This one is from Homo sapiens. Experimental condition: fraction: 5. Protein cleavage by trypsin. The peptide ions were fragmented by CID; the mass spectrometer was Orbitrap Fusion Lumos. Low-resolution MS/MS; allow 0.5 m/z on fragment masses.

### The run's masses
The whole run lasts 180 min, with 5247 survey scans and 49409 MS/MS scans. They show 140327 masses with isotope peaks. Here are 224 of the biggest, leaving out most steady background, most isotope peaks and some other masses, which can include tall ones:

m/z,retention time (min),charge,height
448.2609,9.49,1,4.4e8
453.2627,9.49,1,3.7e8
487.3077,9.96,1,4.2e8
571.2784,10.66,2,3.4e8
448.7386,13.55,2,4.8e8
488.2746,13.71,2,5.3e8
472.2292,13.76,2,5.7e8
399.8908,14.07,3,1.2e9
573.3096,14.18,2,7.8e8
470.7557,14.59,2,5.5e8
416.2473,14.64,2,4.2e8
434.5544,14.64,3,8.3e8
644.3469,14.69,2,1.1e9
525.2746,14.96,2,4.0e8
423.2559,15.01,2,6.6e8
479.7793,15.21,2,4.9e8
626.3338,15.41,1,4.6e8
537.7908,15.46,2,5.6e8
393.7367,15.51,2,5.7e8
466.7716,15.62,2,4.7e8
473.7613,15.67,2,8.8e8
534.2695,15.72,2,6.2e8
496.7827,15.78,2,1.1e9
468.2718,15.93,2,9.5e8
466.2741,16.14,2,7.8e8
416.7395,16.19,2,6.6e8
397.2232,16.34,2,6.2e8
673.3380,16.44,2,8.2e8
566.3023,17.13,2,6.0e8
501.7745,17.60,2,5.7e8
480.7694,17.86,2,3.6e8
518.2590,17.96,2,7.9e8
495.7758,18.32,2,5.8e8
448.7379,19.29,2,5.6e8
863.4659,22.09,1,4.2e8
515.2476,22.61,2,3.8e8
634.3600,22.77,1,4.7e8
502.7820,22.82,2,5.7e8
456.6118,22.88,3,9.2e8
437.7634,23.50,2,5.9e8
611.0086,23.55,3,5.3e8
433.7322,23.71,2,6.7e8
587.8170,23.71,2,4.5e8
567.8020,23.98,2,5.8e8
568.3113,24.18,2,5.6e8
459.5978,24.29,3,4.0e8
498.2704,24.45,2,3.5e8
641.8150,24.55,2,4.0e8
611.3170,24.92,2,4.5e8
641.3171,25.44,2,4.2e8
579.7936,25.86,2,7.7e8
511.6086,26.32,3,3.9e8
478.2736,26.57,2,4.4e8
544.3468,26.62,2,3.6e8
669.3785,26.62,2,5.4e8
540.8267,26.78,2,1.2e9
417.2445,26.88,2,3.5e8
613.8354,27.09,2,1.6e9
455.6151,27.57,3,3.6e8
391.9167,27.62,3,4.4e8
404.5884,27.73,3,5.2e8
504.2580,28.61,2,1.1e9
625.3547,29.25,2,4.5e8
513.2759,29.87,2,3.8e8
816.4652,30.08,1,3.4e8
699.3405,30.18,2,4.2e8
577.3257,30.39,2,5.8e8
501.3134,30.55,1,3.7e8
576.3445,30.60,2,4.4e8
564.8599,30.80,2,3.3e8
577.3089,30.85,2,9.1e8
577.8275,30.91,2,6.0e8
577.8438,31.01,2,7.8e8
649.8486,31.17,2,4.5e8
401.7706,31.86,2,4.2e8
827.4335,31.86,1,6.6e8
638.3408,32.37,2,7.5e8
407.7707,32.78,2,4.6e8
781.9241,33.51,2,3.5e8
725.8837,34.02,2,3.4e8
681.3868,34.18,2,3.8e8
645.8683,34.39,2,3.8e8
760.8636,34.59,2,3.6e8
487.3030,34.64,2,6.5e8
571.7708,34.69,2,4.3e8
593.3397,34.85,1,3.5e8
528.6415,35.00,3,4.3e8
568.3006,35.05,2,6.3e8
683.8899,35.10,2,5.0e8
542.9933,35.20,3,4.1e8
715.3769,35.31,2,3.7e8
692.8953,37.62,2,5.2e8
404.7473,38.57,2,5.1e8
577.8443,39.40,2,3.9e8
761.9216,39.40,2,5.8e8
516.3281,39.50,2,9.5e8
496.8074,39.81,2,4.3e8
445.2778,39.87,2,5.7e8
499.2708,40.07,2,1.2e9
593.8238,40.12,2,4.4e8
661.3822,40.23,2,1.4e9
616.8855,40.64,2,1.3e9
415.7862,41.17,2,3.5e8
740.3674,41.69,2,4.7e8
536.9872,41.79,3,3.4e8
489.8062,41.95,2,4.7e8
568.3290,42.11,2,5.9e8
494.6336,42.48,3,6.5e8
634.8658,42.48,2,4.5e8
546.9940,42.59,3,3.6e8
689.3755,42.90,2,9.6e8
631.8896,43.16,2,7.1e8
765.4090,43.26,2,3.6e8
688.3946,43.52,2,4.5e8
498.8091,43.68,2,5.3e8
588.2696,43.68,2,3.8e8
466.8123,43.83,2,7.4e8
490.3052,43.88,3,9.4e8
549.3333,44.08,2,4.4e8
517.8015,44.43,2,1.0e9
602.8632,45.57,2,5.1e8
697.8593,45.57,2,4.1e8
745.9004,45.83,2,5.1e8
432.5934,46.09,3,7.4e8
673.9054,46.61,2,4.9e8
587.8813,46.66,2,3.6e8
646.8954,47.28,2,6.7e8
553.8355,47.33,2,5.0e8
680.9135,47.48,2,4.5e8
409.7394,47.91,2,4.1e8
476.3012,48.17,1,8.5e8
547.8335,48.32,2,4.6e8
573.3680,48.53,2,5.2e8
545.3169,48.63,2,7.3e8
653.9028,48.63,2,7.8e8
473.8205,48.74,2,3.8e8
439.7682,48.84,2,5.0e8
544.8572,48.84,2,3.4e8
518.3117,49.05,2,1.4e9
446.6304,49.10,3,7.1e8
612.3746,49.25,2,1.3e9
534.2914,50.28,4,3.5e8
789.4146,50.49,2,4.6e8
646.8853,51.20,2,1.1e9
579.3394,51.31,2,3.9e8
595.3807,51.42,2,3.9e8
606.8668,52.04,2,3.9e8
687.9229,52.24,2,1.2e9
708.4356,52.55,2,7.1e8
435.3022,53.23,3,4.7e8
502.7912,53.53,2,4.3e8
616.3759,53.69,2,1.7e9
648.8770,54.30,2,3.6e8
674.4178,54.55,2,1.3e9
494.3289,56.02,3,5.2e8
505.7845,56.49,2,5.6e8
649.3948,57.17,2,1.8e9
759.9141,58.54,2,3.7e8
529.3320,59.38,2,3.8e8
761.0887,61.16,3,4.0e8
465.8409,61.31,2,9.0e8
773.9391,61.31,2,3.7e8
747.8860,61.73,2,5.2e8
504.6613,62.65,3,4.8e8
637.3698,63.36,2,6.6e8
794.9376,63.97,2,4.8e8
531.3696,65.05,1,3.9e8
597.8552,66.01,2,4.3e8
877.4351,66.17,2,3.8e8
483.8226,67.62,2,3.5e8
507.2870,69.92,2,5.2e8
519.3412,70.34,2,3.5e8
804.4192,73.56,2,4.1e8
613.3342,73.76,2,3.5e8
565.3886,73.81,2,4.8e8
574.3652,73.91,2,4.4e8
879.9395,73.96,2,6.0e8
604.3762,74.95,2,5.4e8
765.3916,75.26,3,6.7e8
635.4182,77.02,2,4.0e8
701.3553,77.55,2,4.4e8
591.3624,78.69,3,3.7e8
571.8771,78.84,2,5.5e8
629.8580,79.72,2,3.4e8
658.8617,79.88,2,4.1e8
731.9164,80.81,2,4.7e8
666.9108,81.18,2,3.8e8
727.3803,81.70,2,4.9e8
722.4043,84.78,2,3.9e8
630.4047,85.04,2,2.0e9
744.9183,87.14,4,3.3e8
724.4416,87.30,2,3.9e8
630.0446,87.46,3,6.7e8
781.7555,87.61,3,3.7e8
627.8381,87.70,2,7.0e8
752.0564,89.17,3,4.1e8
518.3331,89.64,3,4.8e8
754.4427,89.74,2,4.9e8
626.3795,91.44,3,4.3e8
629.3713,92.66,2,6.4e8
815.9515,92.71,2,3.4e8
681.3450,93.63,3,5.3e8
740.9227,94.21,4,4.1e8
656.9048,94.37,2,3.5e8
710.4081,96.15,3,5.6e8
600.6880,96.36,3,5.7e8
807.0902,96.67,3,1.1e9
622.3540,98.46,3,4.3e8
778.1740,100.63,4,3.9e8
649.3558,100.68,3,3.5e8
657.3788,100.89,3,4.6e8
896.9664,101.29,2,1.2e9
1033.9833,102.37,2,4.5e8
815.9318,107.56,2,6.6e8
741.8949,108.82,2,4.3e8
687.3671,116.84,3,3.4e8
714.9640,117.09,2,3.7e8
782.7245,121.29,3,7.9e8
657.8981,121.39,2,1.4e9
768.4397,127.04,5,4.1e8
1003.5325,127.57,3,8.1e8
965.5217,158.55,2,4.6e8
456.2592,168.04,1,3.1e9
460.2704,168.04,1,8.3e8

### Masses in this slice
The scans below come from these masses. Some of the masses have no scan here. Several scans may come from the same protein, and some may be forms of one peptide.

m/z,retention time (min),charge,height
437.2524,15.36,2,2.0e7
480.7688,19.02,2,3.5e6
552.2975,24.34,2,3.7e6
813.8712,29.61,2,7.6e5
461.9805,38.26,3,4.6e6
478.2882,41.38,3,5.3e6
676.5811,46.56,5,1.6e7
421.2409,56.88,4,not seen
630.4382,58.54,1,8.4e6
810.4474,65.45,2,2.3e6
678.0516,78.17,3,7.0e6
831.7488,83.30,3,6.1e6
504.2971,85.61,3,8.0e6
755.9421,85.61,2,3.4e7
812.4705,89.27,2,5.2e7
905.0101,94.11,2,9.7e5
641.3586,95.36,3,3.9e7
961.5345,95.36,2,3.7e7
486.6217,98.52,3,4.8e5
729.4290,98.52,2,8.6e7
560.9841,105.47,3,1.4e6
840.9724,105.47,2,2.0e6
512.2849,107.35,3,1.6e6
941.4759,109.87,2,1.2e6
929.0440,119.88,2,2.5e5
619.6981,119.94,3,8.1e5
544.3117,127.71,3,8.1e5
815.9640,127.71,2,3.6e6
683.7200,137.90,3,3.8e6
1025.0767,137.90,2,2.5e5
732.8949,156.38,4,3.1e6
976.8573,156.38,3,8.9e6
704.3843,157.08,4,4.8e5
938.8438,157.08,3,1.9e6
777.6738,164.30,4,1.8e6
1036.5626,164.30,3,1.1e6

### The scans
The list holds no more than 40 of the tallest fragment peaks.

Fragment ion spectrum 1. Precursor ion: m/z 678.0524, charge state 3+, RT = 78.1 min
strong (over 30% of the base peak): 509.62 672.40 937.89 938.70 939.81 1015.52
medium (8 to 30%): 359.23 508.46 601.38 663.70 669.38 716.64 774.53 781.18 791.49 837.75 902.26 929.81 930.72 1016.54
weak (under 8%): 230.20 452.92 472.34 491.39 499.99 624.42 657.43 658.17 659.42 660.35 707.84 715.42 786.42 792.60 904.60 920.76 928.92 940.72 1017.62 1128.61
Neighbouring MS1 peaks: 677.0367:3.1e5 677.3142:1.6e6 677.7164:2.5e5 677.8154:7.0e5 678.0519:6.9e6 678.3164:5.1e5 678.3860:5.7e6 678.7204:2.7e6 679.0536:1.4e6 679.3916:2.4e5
Interpreted peaks: 359.23 is b(1); 452.92 is y(6)^2; 472.34 is b(2); 508.46 is b(7)^2; 509.62 is y(7)^2; 601.38 is b(3); 659.42 is y(10)^2; 672.40 is precursor-H2O^3; 715.42 is b(4); 716.64 is y(11)^2; 774.53 is y(5)-NH3; 781.18 is y(12)^2; 786.42 is b(5); 791.49 is y(5); 792.60 is y(5) isotope; 837.75 is y(13)^2; 904.60 is y(6); 920.76 is b(13)-H2O^2; 929.81 is b(13)^2; 1015.52 is b(7); 1016.54 is b(7) isotope; 1128.61 is b(8)
Proposed peptide: [+229.1629]-ELENANDLLSATK[+229.1629]R (0.99)
Source protein: Nucleoprotein TPR (TPR, P12270)

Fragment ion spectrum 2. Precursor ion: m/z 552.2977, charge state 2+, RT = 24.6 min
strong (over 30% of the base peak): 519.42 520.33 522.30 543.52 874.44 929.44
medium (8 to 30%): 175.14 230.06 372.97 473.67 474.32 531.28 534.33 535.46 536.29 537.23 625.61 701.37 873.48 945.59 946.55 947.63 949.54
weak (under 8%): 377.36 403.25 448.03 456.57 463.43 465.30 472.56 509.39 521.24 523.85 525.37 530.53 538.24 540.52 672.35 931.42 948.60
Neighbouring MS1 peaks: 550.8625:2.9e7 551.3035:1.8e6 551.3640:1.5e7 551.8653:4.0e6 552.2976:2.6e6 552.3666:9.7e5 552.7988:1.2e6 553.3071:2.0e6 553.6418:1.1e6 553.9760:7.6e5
Interpreted peaks: 175.14 is y(1); 472.56 is y(4); 525.37 is y(5)-H2O; 929.44 is b(9)
Proposed peptide: [+42.0106]-QTSAMALLAR (0.55); else something else (0.45)
Source protein: Cytochrome P450 27C1 (CYP27C1, Q4G0S4), if the peptide is right

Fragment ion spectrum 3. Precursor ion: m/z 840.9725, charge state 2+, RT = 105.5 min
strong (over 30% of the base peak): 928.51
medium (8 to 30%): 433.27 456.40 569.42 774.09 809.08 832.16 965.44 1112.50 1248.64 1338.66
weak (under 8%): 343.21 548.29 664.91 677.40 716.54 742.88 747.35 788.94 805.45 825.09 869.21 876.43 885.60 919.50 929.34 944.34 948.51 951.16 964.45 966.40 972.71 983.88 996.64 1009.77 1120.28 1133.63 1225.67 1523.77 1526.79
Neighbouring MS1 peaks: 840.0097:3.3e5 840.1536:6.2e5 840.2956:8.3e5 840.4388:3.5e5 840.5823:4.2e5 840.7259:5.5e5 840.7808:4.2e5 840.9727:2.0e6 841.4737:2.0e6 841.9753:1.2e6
Interpreted peaks: 343.21 is b(1); 433.27 is y(2); 456.40 is b(2); 548.29 is y(3); 569.42 is b(3); 677.40 is y(4); 716.54 is b(4); 805.45 is y(5); 832.16 is precursor-H2O^2; 876.43 is b(5); 948.51 is y(6)-NH3; 965.44 is y(6); 966.40 is y(6) isotope; 1112.50 is y(7); 1133.63 is b(7); 1225.67 is y(8); 1248.64 is b(8); 1338.66 is y(9)
Proposed peptide: [+229.1629]-LLLFC[+57.0215]QEDGK[+229.1629] (0.99)
Source protein: Tripartite motif-containing protein 5 (TRIM5, Q9C035)

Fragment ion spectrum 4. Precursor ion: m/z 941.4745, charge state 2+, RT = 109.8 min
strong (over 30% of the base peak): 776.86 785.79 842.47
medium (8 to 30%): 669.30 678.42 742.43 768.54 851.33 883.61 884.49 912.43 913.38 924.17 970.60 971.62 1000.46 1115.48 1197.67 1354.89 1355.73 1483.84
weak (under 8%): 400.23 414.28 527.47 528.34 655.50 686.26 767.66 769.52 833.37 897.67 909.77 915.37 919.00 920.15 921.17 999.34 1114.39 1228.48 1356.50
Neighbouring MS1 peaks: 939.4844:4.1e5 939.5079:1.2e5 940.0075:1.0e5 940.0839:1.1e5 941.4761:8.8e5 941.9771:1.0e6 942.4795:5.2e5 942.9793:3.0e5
Interpreted peaks: 400.23 is y(3); 414.28 is b(2); 527.47 is b(3); 655.50 is b(4); 669.30 is y(6)-NH3; 686.26 is y(6); 768.54 is b(5); 769.52 is b(5) isotope; 883.61 is b(6); 912.43 is y(8); 913.38 is y(8) isotope; 970.60 is b(7); 999.34 is y(9); 1114.39 is y(10); 1354.89 is b(11); 1355.73 is y(12)
Proposed peptide: [+229.1629]-AILQLDSPESAQSMY (0.99)
Source protein: Zinc finger protein 638 (ZNF638, Q14966)

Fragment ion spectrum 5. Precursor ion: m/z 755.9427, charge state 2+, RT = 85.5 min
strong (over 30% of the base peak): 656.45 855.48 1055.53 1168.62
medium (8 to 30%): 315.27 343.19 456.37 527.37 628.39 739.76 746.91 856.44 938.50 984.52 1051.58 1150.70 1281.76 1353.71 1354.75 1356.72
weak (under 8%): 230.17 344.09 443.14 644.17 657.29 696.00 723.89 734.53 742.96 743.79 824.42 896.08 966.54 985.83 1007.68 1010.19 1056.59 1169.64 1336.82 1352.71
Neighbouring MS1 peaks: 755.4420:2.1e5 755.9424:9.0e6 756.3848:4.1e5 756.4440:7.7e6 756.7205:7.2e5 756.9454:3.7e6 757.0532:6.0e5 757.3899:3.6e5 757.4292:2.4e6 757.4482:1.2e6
Interpreted peaks: 315.27 is a(1); 343.19 is b(1) or y(3)-H2O; 443.14 is y(4)-NH3; 456.37 is b(2); 527.37 is b(3); 628.39 is a(4); 656.45 is b(4); 657.29 is b(4) isotope; 746.91 is precursor-H2O^2; 824.42 is b(6); 855.48 is y(9); 856.44 is y(9) isotope; 938.50 is b(8); 966.54 is y(10)-H2O; 984.52 is y(10); 1051.58 is b(9); 1055.53 is y(11); 1056.59 is y(11) isotope; 1150.70 is b(10); 1168.62 is y(12); 1169.64 is y(12) isotope; 1336.82 is b(12)
Proposed peptide: [+229.1629]-LLAEPAGGLVGER (0.99)
Source protein: Inositol-tetrakisphosphate 1-kinase (ITPK1, Q13572)

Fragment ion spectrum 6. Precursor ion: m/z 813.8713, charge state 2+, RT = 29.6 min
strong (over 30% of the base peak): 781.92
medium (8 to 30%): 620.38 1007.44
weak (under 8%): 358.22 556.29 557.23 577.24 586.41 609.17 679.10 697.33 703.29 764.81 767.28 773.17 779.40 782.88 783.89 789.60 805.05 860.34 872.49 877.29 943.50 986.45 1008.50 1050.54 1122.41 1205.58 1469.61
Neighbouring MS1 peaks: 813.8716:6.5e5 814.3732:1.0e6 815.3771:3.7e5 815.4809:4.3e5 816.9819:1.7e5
Interpreted peaks: 358.22 is b(1); 577.24 is y(5); 620.38 is b(3); 767.28 is b(4); 805.05 is precursor-H2O^2; 860.34 is y(8); 1007.44 is y(9); 1008.50 is y(9) isotope; 1050.54 is b(7)
Proposed peptide: [+229.1629]-QM[+15.9949]DFPGESSNNR (0.90)
Source protein: Zinc finger protein 638 (ZNF638, Q14966)

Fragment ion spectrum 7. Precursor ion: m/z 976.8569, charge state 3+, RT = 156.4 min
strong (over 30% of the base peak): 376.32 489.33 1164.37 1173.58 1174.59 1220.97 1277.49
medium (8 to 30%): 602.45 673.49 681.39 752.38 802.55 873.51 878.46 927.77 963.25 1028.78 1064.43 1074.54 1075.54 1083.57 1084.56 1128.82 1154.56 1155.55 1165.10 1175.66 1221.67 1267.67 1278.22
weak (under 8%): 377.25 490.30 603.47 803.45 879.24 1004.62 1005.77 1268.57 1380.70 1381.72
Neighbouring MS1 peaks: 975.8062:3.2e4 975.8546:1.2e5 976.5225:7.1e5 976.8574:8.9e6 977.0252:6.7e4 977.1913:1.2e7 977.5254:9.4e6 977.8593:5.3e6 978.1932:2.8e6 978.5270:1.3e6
Interpreted peaks: 376.32 is y(1); 377.25 is y(1) isotope; 489.33 is y(2); 490.30 is y(2) isotope; 602.45 is y(3); 603.47 is y(3) isotope; 673.49 is y(4); 802.55 is y(5); 803.45 is y(5) isotope; 873.51 is y(6); 927.77 is b(17)^2; 963.25 is b(18)^2; 1004.62 is y(7); 1005.77 is y(7) isotope; 1028.78 is b(19)^2; 1064.43 is b(20)^2; 1074.54 is b(8); 1128.82 is b(21)^2; 1164.37 is b(22)^2; 1173.58 is b(9); 1174.59 is b(9) isotope; 1220.97 is b(23)^2; 1277.49 is b(24)^2; 1380.70 is b(12)-H2O; 1381.72 is b(12)-H2O isotope
Proposed peptide: [+229.1629]-NAIDDGC[+57.0215]VVPGAGAVEVAMAEALIK[+229.1629] (0.90)
Source protein: T-complex protein 1 subunit zeta (CCT6A, P40227)

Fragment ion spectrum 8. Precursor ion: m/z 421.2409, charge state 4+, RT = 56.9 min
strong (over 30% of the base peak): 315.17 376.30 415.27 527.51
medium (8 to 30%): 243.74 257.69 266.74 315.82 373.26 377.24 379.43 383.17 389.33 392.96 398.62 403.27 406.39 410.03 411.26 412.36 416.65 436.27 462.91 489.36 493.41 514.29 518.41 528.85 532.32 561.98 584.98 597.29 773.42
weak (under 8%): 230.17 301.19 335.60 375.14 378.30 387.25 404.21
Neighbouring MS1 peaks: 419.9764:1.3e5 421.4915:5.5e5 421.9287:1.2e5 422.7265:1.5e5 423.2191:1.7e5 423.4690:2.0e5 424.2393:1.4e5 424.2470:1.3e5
Interpreted peaks: 257.69 is b(2)^2; 315.17 is b(3)^2; 376.30 is y(1); 406.39 is y(5)^2; 462.91 is y(6)^2; 489.36 is y(2); 493.41 is b(6)^2; 514.29 is b(2); 527.51 is y(7)^2; 528.85 is b(7)^2; 584.98 is y(8)^2; 597.29 is b(8)^2
Proposed peptide: [+229.1629]-FHN[+0.9840]ELNAHIK[+229.1629] (0.98)
Source protein: Nucleoprotein TPR (TPR, P12270)

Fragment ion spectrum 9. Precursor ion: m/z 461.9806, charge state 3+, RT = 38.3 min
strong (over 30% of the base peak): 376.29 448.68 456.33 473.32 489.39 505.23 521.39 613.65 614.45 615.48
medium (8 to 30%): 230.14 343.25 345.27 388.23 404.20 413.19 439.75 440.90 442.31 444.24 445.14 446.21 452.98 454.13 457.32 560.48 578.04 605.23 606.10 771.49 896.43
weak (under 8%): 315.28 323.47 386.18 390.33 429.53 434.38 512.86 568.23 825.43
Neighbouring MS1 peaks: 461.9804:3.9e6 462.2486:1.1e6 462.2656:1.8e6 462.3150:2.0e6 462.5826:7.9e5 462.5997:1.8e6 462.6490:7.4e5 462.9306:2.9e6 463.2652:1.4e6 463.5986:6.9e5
Interpreted peaks: no ion series assigned
Proposed peptide: no peptide assigned

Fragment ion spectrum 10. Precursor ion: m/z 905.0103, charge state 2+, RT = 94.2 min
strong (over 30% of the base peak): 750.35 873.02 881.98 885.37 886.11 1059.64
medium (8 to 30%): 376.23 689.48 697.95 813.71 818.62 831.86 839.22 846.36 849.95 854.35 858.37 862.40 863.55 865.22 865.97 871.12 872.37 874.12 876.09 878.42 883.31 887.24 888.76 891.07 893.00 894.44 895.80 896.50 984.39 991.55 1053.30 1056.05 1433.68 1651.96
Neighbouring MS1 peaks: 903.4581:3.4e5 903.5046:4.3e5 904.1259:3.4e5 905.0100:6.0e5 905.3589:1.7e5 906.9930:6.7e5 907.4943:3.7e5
Interpreted peaks: 376.23 is y(1); 689.48 is y(4); 750.35 is b(5); 818.62 is y(5); 846.36 is b(6)-NH3; 895.80 is precursor-H2O^2; 991.55 is b(7); 1059.64 is y(7); 1433.68 is b(11)
Proposed peptide: [+229.1629]-NSGFDLQETLVK[+229.1629] (0.80); else something else (0.20)
Source protein: T-complex protein 1 subunit zeta (CCT6A, P40227), if the peptide is right

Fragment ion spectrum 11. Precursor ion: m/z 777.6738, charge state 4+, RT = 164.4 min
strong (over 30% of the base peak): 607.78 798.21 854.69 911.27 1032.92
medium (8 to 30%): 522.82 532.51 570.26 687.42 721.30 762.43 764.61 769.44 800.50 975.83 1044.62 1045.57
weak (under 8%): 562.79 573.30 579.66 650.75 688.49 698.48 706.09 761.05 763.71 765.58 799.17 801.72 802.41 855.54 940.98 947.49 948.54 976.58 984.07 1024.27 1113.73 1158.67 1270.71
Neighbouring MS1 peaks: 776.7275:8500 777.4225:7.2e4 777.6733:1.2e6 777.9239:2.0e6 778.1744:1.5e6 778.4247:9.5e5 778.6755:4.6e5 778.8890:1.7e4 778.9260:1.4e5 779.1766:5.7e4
Interpreted peaks: 522.82 is y(9)^2; 573.30 is y(5); 687.42 is y(6); 688.49 is y(6) isotope; 698.48 is b(11)^2; 762.43 is b(12)^2; 798.21 is b(13)^2; 800.50 is y(7); 854.69 is b(14)^2; 911.27 is b(15)^2; 975.83 is b(16)^2; 1032.92 is b(17)^2; 1044.62 is y(9); 1045.57 is y(9) isotope; 1158.67 is y(10); 1270.71 is y(11)-NH3
Proposed peptide: [+229.1629]-LGDPAEYAHLVQAIIENPFLNGEVIR (0.99)
Source protein: 3-hydroxyacyl-CoA dehydrogenase type-2 (HSD17B10, Q99714)

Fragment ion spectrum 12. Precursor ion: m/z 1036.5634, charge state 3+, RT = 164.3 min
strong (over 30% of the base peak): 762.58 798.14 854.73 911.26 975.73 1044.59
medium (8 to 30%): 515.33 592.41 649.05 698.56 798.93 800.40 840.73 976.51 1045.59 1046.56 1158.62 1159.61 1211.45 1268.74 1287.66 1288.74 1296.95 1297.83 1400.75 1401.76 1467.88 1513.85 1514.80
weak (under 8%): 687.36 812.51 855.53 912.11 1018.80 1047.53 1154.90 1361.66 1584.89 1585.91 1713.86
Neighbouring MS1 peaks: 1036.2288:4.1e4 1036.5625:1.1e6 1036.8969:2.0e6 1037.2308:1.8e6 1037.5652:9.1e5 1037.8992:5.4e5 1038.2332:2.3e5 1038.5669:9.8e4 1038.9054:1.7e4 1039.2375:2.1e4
Same neutral mass as scan 11, in a different charge state and at about the same time. The peaks in common include scan 11's b(13)^2, b(14)^2, b(15)^2, b(16)^2, y(6), y(7), y(9) and y(10).
Interpreted peaks: 515.33 is b(3); 592.41 is b(9)^2; 649.05 is b(10)^2; 687.36 is y(6); 698.56 is b(11)^2; 762.58 is b(12)^2; 798.14 is b(13)^2; 800.40 is y(7); 812.51 is b(6); 854.73 is b(14)^2; 911.26 is b(15)^2; 975.73 is b(16)^2; 1044.59 is y(9); 1045.59 is y(9) isotope; 1154.90 is b(19)^2; 1158.62 is y(10); 1159.61 is y(10) isotope; 1211.45 is b(20)^2; 1287.66 is y(11); 1288.74 is y(11) isotope; 1296.95 is b(22)^2; 1361.66 is b(23)^2; 1400.75 is y(12); 1401.76 is y(12) isotope; 1513.85 is y(13); 1514.80 is y(13) isotope; 1584.89 is y(14); 1585.91 is y(14) isotope
Proposed peptide: [+229.1629]-LGDPAEYAHLVQAIIENPFLNGEVIR (0.99)
Source protein: 3-hydroxyacyl-CoA dehydrogenase type-2 (HSD17B10, Q99714)

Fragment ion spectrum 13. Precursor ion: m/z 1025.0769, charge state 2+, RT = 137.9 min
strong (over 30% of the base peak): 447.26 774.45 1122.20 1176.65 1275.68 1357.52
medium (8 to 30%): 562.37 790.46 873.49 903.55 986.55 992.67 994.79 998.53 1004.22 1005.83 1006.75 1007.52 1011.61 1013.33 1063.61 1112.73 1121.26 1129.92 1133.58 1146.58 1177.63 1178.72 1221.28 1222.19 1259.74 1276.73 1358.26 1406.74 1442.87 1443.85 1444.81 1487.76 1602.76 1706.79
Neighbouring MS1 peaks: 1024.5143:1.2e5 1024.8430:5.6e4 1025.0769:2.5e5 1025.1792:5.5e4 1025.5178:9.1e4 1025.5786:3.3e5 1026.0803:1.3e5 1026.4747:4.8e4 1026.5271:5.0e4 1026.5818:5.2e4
Interpreted peaks: 447.26 is y(2); 562.37 is y(3); 774.45 is y(5); 790.46 is b(5); 873.49 is y(6); 903.55 is b(6); 986.55 is y(7); 1063.61 is b(7); 1146.58 is y(8); 1176.65 is b(8); 1177.63 is b(8) isotope; 1259.74 is y(9); 1275.68 is b(9); 1276.73 is b(9) isotope; 1406.74 is y(10); 1487.76 is b(11); 1602.76 is b(12); 1706.79 is y(13)
Proposed peptide: [+229.1629]-IVNSFLC[+57.0215]LVPDDAK[+229.1629] (0.99)
Source protein: FHF complex subunit HOOK interacting protein 2A (FHIP2A, Q5W0V3)

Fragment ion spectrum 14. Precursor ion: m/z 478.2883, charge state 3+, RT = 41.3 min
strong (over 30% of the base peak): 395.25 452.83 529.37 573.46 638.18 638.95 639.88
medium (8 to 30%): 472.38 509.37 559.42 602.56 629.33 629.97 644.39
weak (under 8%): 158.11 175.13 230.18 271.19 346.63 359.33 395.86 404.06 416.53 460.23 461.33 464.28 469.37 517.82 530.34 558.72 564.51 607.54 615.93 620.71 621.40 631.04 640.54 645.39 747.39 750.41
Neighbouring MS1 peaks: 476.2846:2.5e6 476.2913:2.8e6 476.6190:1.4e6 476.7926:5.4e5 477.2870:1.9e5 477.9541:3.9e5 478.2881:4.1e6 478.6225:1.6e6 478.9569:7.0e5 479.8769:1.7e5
Interpreted peaks: 158.11 is y(1)-NH3; 175.13 is y(1); 271.19 is y(2)-NH3; 395.25 is b(3)^2; 452.83 is b(4)^2; 472.38 is precursor-H2O^3; 509.37 is b(5)^2; 529.37 is y(4); 530.34 is y(4) isotope; 573.46 is b(6)^2; 629.97 is b(7)^2; 644.39 is y(5); 645.39 is y(5) isotope
Proposed peptide: [+229.1629]-SK[+229.1629]DDLQLR (0.99)
Source protein: Sodium channel and clathrin linker 1 (SCLT1, Q96NL6)

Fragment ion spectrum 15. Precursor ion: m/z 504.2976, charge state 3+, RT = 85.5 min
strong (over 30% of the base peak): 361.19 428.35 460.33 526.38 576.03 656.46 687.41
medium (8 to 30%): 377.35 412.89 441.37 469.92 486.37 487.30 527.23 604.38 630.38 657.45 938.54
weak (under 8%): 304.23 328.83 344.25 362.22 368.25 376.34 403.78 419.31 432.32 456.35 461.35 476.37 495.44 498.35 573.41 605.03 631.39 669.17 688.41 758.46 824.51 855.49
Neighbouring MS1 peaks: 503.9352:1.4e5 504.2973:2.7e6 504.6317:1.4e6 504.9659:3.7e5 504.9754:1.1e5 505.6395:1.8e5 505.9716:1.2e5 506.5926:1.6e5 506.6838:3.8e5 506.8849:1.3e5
The same neutral mass as scan 5, at another charge and at about the same time. The peaks in common include scan 5's b(2), b(4), b(6), b(8) and y(9).
Interpreted peaks: 304.23 is y(2); 361.19 is y(3); 362.22 is y(3) isotope; 377.35 is b(5)^2; 403.78 is b(6)-H2O^2; 412.89 is b(6)^2; 419.31 is y(9)-H2O^2; 428.35 is a(2) or y(9)^2; 432.32 is b(7)-H2O^2; 441.37 is b(7)^2; 456.35 is b(2); 460.33 is y(4); 461.35 is y(4) isotope; 469.92 is b(8)^2; 526.38 is b(9)^2; 573.41 is y(5); 576.03 is b(10)^2; 604.38 is b(11)^2; 630.38 is y(6); 631.39 is y(6) isotope; 656.46 is b(4); 657.45 is b(4) isotope; 687.41 is y(7); 688.41 is y(7) isotope; 758.46 is y(8); 824.51 is b(6); 855.49 is y(9); 938.54 is b(8)
Proposed peptide: [+229.1629]-LLAEPAGGLVGER (0.99)
Source protein: Inositol-tetrakisphosphate 1-kinase (ITPK1, Q13572)

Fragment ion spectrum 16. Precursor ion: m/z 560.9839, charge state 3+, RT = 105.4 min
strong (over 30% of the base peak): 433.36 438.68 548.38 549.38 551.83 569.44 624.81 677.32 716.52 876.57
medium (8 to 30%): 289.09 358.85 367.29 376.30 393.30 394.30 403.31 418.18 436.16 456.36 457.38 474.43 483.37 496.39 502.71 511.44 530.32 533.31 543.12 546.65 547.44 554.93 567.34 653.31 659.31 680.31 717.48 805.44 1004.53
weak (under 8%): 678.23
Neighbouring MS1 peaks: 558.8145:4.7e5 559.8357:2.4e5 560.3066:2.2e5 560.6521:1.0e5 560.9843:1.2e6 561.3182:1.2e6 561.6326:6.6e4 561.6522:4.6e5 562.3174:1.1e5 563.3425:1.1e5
The same neutral mass as scan 3, at another charge and at about the same time. Shared peaks include that scan's b(2), b(3), b(4), b(5), y(2), y(3), y(4) and y(5).
Interpreted peaks: 376.30 is y(1); 394.30 is y(5)-H2O^2; 403.31 is y(5)^2; 433.36 is y(2); 438.68 is b(5)^2; 456.36 is b(2); 474.43 is y(6)-H2O^2; 483.37 is y(6)^2; 502.71 is b(6)^2; 530.32 is y(3)-H2O; 548.38 is y(3); 567.34 is b(7)^2; 569.44 is b(3); 624.81 is b(8)^2; 653.31 is b(9)^2; 677.32 is y(4); 678.23 is y(4) isotope; 716.52 is b(4); 717.48 is b(4) isotope; 805.44 is y(5); 876.57 is b(5); 1004.53 is b(6)
Proposed peptide: [+229.1629]-LLLFC[+57.0215]QEDGK[+229.1629] (0.99)
Source protein: Tripartite motif-containing protein 5 (TRIM5, Q9C035)

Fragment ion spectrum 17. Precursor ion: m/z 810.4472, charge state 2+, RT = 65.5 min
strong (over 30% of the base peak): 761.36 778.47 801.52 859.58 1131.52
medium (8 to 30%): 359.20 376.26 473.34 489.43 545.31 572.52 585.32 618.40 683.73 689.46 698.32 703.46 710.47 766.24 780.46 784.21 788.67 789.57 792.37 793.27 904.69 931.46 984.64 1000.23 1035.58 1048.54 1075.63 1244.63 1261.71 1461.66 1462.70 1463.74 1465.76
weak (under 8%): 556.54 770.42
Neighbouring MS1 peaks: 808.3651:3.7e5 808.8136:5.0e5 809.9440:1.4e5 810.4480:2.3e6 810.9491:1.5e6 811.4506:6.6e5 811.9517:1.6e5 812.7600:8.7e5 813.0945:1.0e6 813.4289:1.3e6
Interpreted peaks: 359.20 is b(1); 376.26 is y(1); 489.43 is y(2); 545.31 is b(3); 618.40 is y(3); 689.46 is y(4); 761.36 is b(5); 801.52 is precursor-H2O^2; 859.58 is y(6); 931.46 is b(7); 1075.63 is y(8); 1131.52 is b(9); 1244.63 is b(10); 1261.71 is y(10)
Proposed peptide: [+229.1629]-EGETDGIAELK[+229.1629] (0.99)
Source protein: Zinc phosphodiesterase ELAC protein 1 (ELAC1, Q9H777)

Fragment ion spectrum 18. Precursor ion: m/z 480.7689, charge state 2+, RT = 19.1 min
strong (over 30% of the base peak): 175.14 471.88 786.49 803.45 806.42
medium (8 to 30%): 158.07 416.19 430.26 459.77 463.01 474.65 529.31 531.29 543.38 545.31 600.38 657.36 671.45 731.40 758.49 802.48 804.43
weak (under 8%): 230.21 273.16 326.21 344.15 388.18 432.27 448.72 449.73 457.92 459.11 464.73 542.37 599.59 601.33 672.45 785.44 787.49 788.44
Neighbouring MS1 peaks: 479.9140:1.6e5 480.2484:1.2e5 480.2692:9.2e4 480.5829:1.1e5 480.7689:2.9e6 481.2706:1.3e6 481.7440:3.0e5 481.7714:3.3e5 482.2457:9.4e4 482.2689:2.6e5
Interpreted peaks: 158.07 is y(1)-NH3; 175.14 is y(1); 273.16 is y(5)^2; 344.15 is y(3)-NH3; 388.18 is a(2); 416.19 is b(2); 432.27 is y(4); 471.88 is precursor-H2O^2; 529.31 is b(3); 545.31 is y(5); 600.38 is b(4); 601.33 is b(4) isotope; 657.36 is b(5); 786.49 is b(6); 787.49 is b(6) isotope
Proposed peptide: [+229.1629]-GELAGER (0.70); else something else (0.30)
Source protein: Pleckstrin homology-like domain family B member 3 (PHLDB3, Q6NSJ2), if the peptide is right

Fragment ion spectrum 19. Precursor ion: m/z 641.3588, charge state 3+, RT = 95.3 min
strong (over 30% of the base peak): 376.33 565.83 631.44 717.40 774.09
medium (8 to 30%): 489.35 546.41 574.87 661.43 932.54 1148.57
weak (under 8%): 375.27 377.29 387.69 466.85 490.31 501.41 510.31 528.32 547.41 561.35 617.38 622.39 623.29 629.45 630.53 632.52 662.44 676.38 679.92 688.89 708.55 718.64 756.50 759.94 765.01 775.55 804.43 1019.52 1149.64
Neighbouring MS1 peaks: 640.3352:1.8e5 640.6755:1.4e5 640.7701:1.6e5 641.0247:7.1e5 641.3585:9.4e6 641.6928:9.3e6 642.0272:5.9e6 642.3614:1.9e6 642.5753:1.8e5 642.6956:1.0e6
Interpreted peaks: 376.33 is y(1); 377.29 is b(1); 387.69 is y(5)^2; 466.85 is b(6)^2; 489.35 is y(2); 501.41 is b(7)-H2O^2; 510.31 is b(7)^2; 546.41 is y(3); 547.41 is y(3) isotope; 561.35 is b(3); 565.83 is b(8)-H2O^2; 574.87 is b(8)^2; 622.39 is b(9)-H2O^2; 631.44 is b(9)^2; 661.43 is y(4); 662.44 is y(4) isotope; 676.38 is b(4); 679.92 is b(10)-H2O^2; 688.89 is b(10)^2; 756.50 is y(5)-H2O; 774.09 is b(12)^2; 804.43 is b(5); 932.54 is b(6); 1019.52 is b(7); 1148.57 is b(8); 1149.64 is b(8) isotope
Proposed peptide: [+229.1629]-FLADQQSEIDGLK[+229.1629] (0.99)
Source protein: Nucleoprotein TPR (TPR, P12270)

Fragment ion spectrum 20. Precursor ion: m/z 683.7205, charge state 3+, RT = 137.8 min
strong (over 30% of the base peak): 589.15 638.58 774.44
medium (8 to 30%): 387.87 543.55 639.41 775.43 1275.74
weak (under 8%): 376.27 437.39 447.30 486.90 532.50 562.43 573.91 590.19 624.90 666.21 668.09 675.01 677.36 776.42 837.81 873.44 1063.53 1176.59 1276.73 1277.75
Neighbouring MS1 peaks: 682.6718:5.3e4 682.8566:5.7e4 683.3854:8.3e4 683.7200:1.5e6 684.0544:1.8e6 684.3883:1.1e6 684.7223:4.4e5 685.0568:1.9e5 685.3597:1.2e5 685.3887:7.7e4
Same neutral mass as scan 13, at another charge and at about the same time. Shared peaks include that scan's b(7), b(8), b(9), y(2), y(5) and y(6).
Interpreted peaks: 376.27 is y(1); 387.87 is y(5)^2; 437.39 is y(6)^2; 447.30 is y(2); 532.50 is b(7)^2; 589.15 is b(8)^2; 638.58 is b(9)^2; 677.36 is y(4); 774.44 is y(5); 775.43 is y(5) isotope; 837.81 is b(13)^2; 873.44 is y(6); 1063.53 is b(7); 1176.59 is b(8); 1275.74 is b(9); 1276.73 is b(9) isotope
Proposed peptide: [+229.1629]-IVNSFLC[+57.0215]LVPDDAK[+229.1629] (0.99)
Source protein: FHF complex subunit HOOK interacting protein 2A (FHIP2A, Q5W0V3)

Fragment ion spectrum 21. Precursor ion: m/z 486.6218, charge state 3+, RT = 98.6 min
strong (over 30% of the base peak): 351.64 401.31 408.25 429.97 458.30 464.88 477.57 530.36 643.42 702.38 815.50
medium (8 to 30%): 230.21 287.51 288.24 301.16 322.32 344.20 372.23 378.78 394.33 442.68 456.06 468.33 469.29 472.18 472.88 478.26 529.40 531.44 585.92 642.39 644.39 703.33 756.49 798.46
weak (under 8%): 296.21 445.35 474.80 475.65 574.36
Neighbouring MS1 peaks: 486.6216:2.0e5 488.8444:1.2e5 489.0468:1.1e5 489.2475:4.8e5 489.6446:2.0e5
Interpreted peaks: 288.24 is y(2); 322.32 is y(5)^2; 378.78 is y(6)^2; 401.31 is y(3); 408.25 is b(5)^2; 442.68 is y(7)^2; 445.35 is b(2); 464.88 is b(6)^2; 529.40 is b(7)^2; 530.36 is y(4); 531.44 is y(4) isotope; 574.36 is b(3); 585.92 is b(8)^2; 642.39 is b(9)^2; 643.42 is y(5); 644.39 is y(5) isotope; 702.38 is b(4); 703.33 is b(4) isotope; 756.49 is y(6); 798.46 is b(5)-NH3; 815.50 is b(5)
Proposed peptide: [+229.1629]-SQEQILEILR (0.99)
Source protein: Nucleoprotein TPR (TPR, P12270)

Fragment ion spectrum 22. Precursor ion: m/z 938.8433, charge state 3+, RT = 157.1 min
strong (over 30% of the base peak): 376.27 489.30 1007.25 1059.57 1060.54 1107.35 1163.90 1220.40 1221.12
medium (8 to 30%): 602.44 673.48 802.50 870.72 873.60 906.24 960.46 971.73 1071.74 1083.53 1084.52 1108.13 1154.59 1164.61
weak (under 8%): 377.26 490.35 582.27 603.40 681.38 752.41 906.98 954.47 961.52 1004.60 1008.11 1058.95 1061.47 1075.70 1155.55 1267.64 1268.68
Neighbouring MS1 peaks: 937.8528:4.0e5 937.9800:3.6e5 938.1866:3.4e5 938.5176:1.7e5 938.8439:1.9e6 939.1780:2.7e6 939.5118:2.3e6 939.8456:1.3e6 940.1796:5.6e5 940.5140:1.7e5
Compared with scan 7, this peptide measures about 114.04 Da lighter. Shared peaks include that scan's y(1), y(2), y(3), y(4), y(5), y(6) and y(7). Moved by the same mass, divided by the ion's charge: that scan's b(8) to 960.46 (b(7) here), b(9) to 1059.57 (b(8) here), b(17)^2 to 870.72 (b(16)^2 here), b(18)^2 to 906.24 (b(17)^2 here), b(19)^2 to 971.73 (b(18)^2 here).
Interpreted peaks: 376.27 is y(1); 377.26 is y(1) isotope; 489.30 is y(2); 490.35 is y(2) isotope; 602.44 is y(3); 603.40 is y(3) isotope; 673.48 is y(4); 802.50 is y(5); 870.72 is b(16)^2; 873.60 is y(6); 906.24 is b(17)^2; 960.46 is b(7); 961.52 is b(7) isotope; 971.73 is b(18)^2; 1004.60 is y(7); 1007.25 is b(19)^2; 1059.57 is b(8); 1060.54 is b(8) isotope; 1071.74 is b(20)^2; 1075.70 is y(8); 1107.35 is b(21)^2; 1154.59 is b(22)-H2O^2; 1163.90 is b(22)^2; 1220.40 is b(23)^2; 1267.64 is b(11)-NH3; 1268.68 is b(11)-NH3 isotope
Proposed peptide: [+229.1629]-AIDDGC[+57.0215]VVPGAGAVEVAMAEALIK[+229.1629] (0.90)
Source protein: T-complex protein 1 subunit zeta (CCT6A, P40227)

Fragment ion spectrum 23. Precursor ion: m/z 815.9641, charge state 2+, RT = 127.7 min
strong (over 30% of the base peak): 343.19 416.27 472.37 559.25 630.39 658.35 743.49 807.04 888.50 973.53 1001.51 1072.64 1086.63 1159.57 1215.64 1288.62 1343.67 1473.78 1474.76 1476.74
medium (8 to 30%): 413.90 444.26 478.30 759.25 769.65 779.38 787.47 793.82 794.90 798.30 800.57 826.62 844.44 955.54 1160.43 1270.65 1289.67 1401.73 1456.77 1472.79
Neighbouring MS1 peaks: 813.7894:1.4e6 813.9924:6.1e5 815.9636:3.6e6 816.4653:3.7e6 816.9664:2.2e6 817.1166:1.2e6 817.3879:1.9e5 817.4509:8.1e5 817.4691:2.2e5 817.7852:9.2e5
Interpreted peaks: 343.19 is b(1); 416.27 is y(3); 444.26 is a(2); 472.37 is b(2); 559.25 is b(3); 630.39 is b(4); 658.35 is y(5); 743.49 is b(5); 787.47 is y(6); 807.04 is precursor-H2O^2; 844.44 is b(6); 888.50 is y(7); 955.54 is b(7)-H2O; 973.53 is b(7); 1001.51 is y(8); 1072.64 is y(9); 1086.63 is b(8); 1159.57 is y(10); 1160.43 is y(10) isotope; 1215.64 is b(9); 1270.65 is y(11)-H2O; 1288.62 is y(11); 1289.67 is y(11) isotope; 1343.67 is b(10); 1456.77 is b(11)
Proposed peptide: [+229.1629]-LESALTELEQLR (0.99)
Source protein: Nucleoprotein TPR (TPR, P12270)

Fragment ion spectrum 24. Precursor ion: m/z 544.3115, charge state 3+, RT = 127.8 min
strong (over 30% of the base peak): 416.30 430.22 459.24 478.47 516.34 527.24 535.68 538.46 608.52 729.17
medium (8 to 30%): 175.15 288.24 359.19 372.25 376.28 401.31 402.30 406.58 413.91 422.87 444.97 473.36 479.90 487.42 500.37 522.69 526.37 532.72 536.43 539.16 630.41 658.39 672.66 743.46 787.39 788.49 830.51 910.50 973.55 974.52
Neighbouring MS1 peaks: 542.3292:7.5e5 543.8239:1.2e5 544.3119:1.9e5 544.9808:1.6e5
The same neutral mass as scan 23, in a different charge state and at about the same time. Recurring here: that scan's b(4), b(5), b(7), y(3), y(5) and y(6).
Interpreted peaks: 175.15 is y(1); 288.24 is y(2); 372.25 is b(5)^2; 413.91 is b(6)-H2O^2; 416.30 is y(3); 422.87 is b(6)^2; 444.97 is y(7)^2; 478.47 is b(7)-H2O^2; 487.42 is b(7)^2; 538.46 is precursor-H2O^3; 608.52 is b(9)^2; 630.41 is b(4); 658.39 is y(5); 672.66 is b(10)^2; 729.17 is b(11)^2; 743.46 is b(5); 787.39 is y(6); 973.55 is b(7); 974.52 is b(7) isotope
Proposed peptide: [+229.1629]-LESALTELEQLR (0.99)
Source protein: Nucleoprotein TPR (TPR, P12270)

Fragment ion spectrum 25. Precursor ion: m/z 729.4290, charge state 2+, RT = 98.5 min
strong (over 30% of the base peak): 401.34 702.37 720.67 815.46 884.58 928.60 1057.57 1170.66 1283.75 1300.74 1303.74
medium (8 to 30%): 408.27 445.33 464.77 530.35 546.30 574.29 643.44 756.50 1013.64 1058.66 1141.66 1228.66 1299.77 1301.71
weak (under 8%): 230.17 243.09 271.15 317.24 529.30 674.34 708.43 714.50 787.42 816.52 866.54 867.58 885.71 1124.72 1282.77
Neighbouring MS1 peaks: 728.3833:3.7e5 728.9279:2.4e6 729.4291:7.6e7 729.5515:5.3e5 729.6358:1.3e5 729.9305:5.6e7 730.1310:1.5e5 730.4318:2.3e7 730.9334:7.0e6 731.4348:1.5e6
The same neutral mass as scan 21, at another charge and at about the same time. Recurring here: that scan's b(2), b(3), b(4), b(5), y(3), y(4), y(5) and y(6).
Interpreted peaks: 271.15 is y(2)-NH3; 317.24 is b(1); 401.34 is y(3); 445.33 is b(2); 530.35 is y(4); 546.30 is a(3); 574.29 is b(3); 643.44 is y(5); 674.34 is a(4); 702.37 is b(4); 720.67 is precursor-H2O^2; 756.50 is y(6); 787.42 is a(5); 815.46 is b(5); 816.52 is b(5) isotope; 866.54 is y(7)-H2O; 867.58 is y(7)-NH3; 884.58 is y(7); 885.71 is y(7) isotope; 928.60 is b(6); 1013.64 is y(8); 1057.57 is b(7); 1058.66 is b(7) isotope; 1124.72 is y(9)-NH3; 1141.66 is y(9); 1170.66 is b(8); 1283.75 is b(9)
Proposed peptide: [+229.1629]-SQEQILEILR (0.99)
Source protein: Nucleoprotein TPR (TPR, P12270)

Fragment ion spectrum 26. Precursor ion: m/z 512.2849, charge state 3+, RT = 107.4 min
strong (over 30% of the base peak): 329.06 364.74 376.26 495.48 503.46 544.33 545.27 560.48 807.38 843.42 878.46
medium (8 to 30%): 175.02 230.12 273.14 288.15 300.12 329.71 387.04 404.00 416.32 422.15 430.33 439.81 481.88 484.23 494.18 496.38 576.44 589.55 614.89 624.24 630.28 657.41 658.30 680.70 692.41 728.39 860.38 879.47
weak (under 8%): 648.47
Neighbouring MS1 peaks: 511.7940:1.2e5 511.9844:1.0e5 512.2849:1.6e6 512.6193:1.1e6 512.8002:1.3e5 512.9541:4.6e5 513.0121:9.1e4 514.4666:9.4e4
Interpreted peaks: 175.02 is y(1); 273.14 is y(4)^2 or b(3)^2; 288.15 is y(2); 364.74 is b(5)^2; 416.32 is y(3); 422.15 is b(6)^2; 439.81 is y(7)^2; 544.33 is b(3); 545.27 is y(4); 560.48 is b(8)^2; 624.24 is b(9)^2; 657.41 is b(4); 658.30 is b(4) isotope; 692.41 is y(5); 728.39 is b(5); 807.38 is y(6); 843.42 is b(6); 860.38 is y(7)-H2O; 878.46 is y(7); 879.47 is y(7) isotope
Proposed peptide: [+229.1629]-TNVLADFEQLR (0.99)
Source protein: Tripartite motif-containing protein 5 (TRIM5, Q9C035)

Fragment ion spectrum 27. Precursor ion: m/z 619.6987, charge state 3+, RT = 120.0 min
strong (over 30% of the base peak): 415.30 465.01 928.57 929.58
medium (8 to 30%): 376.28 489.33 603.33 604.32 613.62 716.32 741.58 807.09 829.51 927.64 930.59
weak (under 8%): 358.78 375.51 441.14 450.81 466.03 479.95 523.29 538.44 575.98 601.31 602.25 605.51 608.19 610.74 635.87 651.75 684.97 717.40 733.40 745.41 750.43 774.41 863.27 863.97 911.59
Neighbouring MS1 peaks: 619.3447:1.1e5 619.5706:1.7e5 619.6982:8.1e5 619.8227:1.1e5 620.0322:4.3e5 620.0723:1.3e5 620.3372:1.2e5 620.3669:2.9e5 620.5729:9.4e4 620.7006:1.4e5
Interpreted peaks: 376.28 is y(1); 415.30 is b(5)^2; 465.01 is b(6)^2; 489.33 is y(2); 604.32 is y(3); 605.51 is y(3) isotope; 613.62 is precursor-H2O^3; 716.32 is b(4); 741.58 is b(11)^2; 829.51 is b(5); 911.59 is y(6)-H2O; 928.57 is b(6); 929.58 is y(6); 930.59 is y(6) isotope
Proposed peptide: [+229.1629]-LEPM[+15.9949]IVPDLDLK[+229.1629] (0.99)
Source protein: SEC23-interacting protein (SEC23IP, Q9Y6Y8)

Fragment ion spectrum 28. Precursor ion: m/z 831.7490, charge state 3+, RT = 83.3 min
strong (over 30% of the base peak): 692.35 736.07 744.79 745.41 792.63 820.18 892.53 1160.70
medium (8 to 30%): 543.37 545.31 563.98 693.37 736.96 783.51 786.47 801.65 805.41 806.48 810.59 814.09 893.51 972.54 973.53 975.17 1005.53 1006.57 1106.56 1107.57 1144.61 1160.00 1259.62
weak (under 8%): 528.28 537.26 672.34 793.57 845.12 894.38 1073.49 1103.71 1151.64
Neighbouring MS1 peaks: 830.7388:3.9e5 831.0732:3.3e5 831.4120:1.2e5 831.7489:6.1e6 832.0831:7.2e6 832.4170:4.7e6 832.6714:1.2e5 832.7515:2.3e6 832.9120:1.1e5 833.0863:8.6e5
Interpreted peaks: 528.28 is y(4)-NH3; 537.26 is b(8)^2; 543.37 is b(3); 545.31 is y(4); 672.34 is b(4); 692.35 is y(5); 693.37 is y(5) isotope; 736.07 is b(12)-H2O^2; 744.79 is b(12)^2; 786.47 is b(5); 792.63 is b(13)-H2O^2; 801.65 is b(13)^2; 805.41 is y(6); 806.48 is y(6) isotope; 845.12 is b(14)^2; 892.53 is y(7); 893.51 is y(7) isotope; 972.54 is b(7); 973.53 is b(7) isotope; 975.17 is b(16)^2; 1005.53 is y(8); 1006.57 is y(8) isotope; 1073.49 is b(8); 1103.71 is b(18)^2; 1106.56 is y(9); 1107.57 is y(9) isotope; 1144.61 is b(9); 1160.00 is b(19)^2; 1259.62 is b(10)
Proposed peptide: [+229.1629]-DVVENGETADQTLSLM[+15.9949]EQLR (0.99)
Source protein: Glutamine--tRNA ligase (QARS1, P47897)

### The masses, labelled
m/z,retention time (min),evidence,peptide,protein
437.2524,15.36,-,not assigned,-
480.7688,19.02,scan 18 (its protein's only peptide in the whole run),[+229.1629]-GELAGER (uncertain),"PHLDB3, if the peptide is right (rests on one peptide)"
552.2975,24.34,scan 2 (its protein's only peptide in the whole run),[+42.0106]-QTSAMALLAR (uncertain),"CYP27C1, if the peptide is right (rests on one peptide)"
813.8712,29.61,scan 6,[+229.1629]-QM[+15.9949]DFPGESSNNR,ZNF638
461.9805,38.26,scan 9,not assigned,-
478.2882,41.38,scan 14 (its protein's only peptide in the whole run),[+229.1629]-SK[+229.1629]DDLQLR,SCLT1 (rests on one peptide)
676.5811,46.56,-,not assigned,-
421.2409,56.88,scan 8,[+229.1629]-FHN[+0.9840]ELNAHIK[+229.1629],TPR
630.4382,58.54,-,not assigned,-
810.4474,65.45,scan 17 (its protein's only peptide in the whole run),[+229.1629]-EGETDGIAELK[+229.1629],ELAC1 (rests on one peptide)
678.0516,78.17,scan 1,[+229.1629]-ELENANDLLSATK[+229.1629]R,TPR
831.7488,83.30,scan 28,[+229.1629]-DVVENGETADQTLSLM[+15.9949]EQLR,QARS1
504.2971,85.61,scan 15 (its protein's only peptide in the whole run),[+229.1629]-LLAEPAGGLVGER,ITPK1 (rests on one peptide)
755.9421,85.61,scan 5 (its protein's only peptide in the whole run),[+229.1629]-LLAEPAGGLVGER,ITPK1 (rests on one peptide)
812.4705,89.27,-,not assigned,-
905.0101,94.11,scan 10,[+229.1629]-NSGFDLQETLVK[+229.1629] (uncertain),"CCT6A, if the peptide is right"
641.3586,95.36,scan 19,[+229.1629]-FLADQQSEIDGLK[+229.1629],TPR
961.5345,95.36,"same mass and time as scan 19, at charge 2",[+229.1629]-FLADQQSEIDGLK[+229.1629],TPR
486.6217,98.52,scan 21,[+229.1629]-SQEQILEILR,TPR
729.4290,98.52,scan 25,[+229.1629]-SQEQILEILR,TPR
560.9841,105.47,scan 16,[+229.1629]-LLLFC[+57.0215]QEDGK[+229.1629],TRIM5
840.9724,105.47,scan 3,[+229.1629]-LLLFC[+57.0215]QEDGK[+229.1629],TRIM5
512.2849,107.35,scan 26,[+229.1629]-TNVLADFEQLR,TRIM5
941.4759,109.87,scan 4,[+229.1629]-AILQLDSPESAQSMY,ZNF638
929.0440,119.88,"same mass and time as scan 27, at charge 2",[+229.1629]-LEPM[+15.9949]IVPDLDLK[+229.1629],SEC23IP
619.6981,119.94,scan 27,[+229.1629]-LEPM[+15.9949]IVPDLDLK[+229.1629],SEC23IP
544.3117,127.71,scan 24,[+229.1629]-LESALTELEQLR,TPR
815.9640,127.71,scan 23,[+229.1629]-LESALTELEQLR,TPR
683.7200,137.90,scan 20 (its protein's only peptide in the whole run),[+229.1629]-IVNSFLC[+57.0215]LVPDDAK[+229.1629],FHIP2A (rests on one peptide)
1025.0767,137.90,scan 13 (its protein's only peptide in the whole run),[+229.1629]-IVNSFLC[+57.0215]LVPDDAK[+229.1629],FHIP2A (rests on one peptide)
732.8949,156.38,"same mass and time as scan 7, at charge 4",[+229.1629]-NAIDDGC[+57.0215]VVPGAGAVEVAMAEALIK[+229.1629],CCT6A
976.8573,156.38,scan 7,[+229.1629]-NAIDDGC[+57.0215]VVPGAGAVEVAMAEALIK[+229.1629],CCT6A
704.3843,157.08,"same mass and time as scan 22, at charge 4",[+229.1629]-AIDDGC[+57.0215]VVPGAGAVEVAMAEALIK[+229.1629],CCT6A
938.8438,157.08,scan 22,[+229.1629]-AIDDGC[+57.0215]VVPGAGAVEVAMAEALIK[+229.1629],CCT6A
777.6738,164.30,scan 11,[+229.1629]-LGDPAEYAHLVQAIIENPFLNGEVIR,HSD17B10
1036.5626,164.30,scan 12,[+229.1629]-LGDPAEYAHLVQAIIENPFLNGEVIR,HSD17B10

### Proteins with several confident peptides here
- Scans 1, 8, 19, 21, 23, 24 and 25: 5 peptides of Nucleoprotein TPR (TPR, P12270). These scans cover residues 28-40, 275-284, 352-365, 583-594 and 1192-1201 of its 2363 residues.
- Scans 3, 16 and 26: 2 peptides of Tripartite motif-containing protein 5 (TRIM5, Q9C035). These scans cover residues 102-111 and 179-189 of its 493 residues.
- Scans 4 and 6: 2 peptides of Zinc finger protein 638 (ZNF638, Q14966). These scans cover residues 271-282 and 1046-1060 of its 1978 residues.
- Scans 7 and 22: 2 peptides of T-complex protein 1 subunit zeta (CCT6A, P40227). These scans cover residues 400-424 of its 531 residues. Scan 10 may belong here too.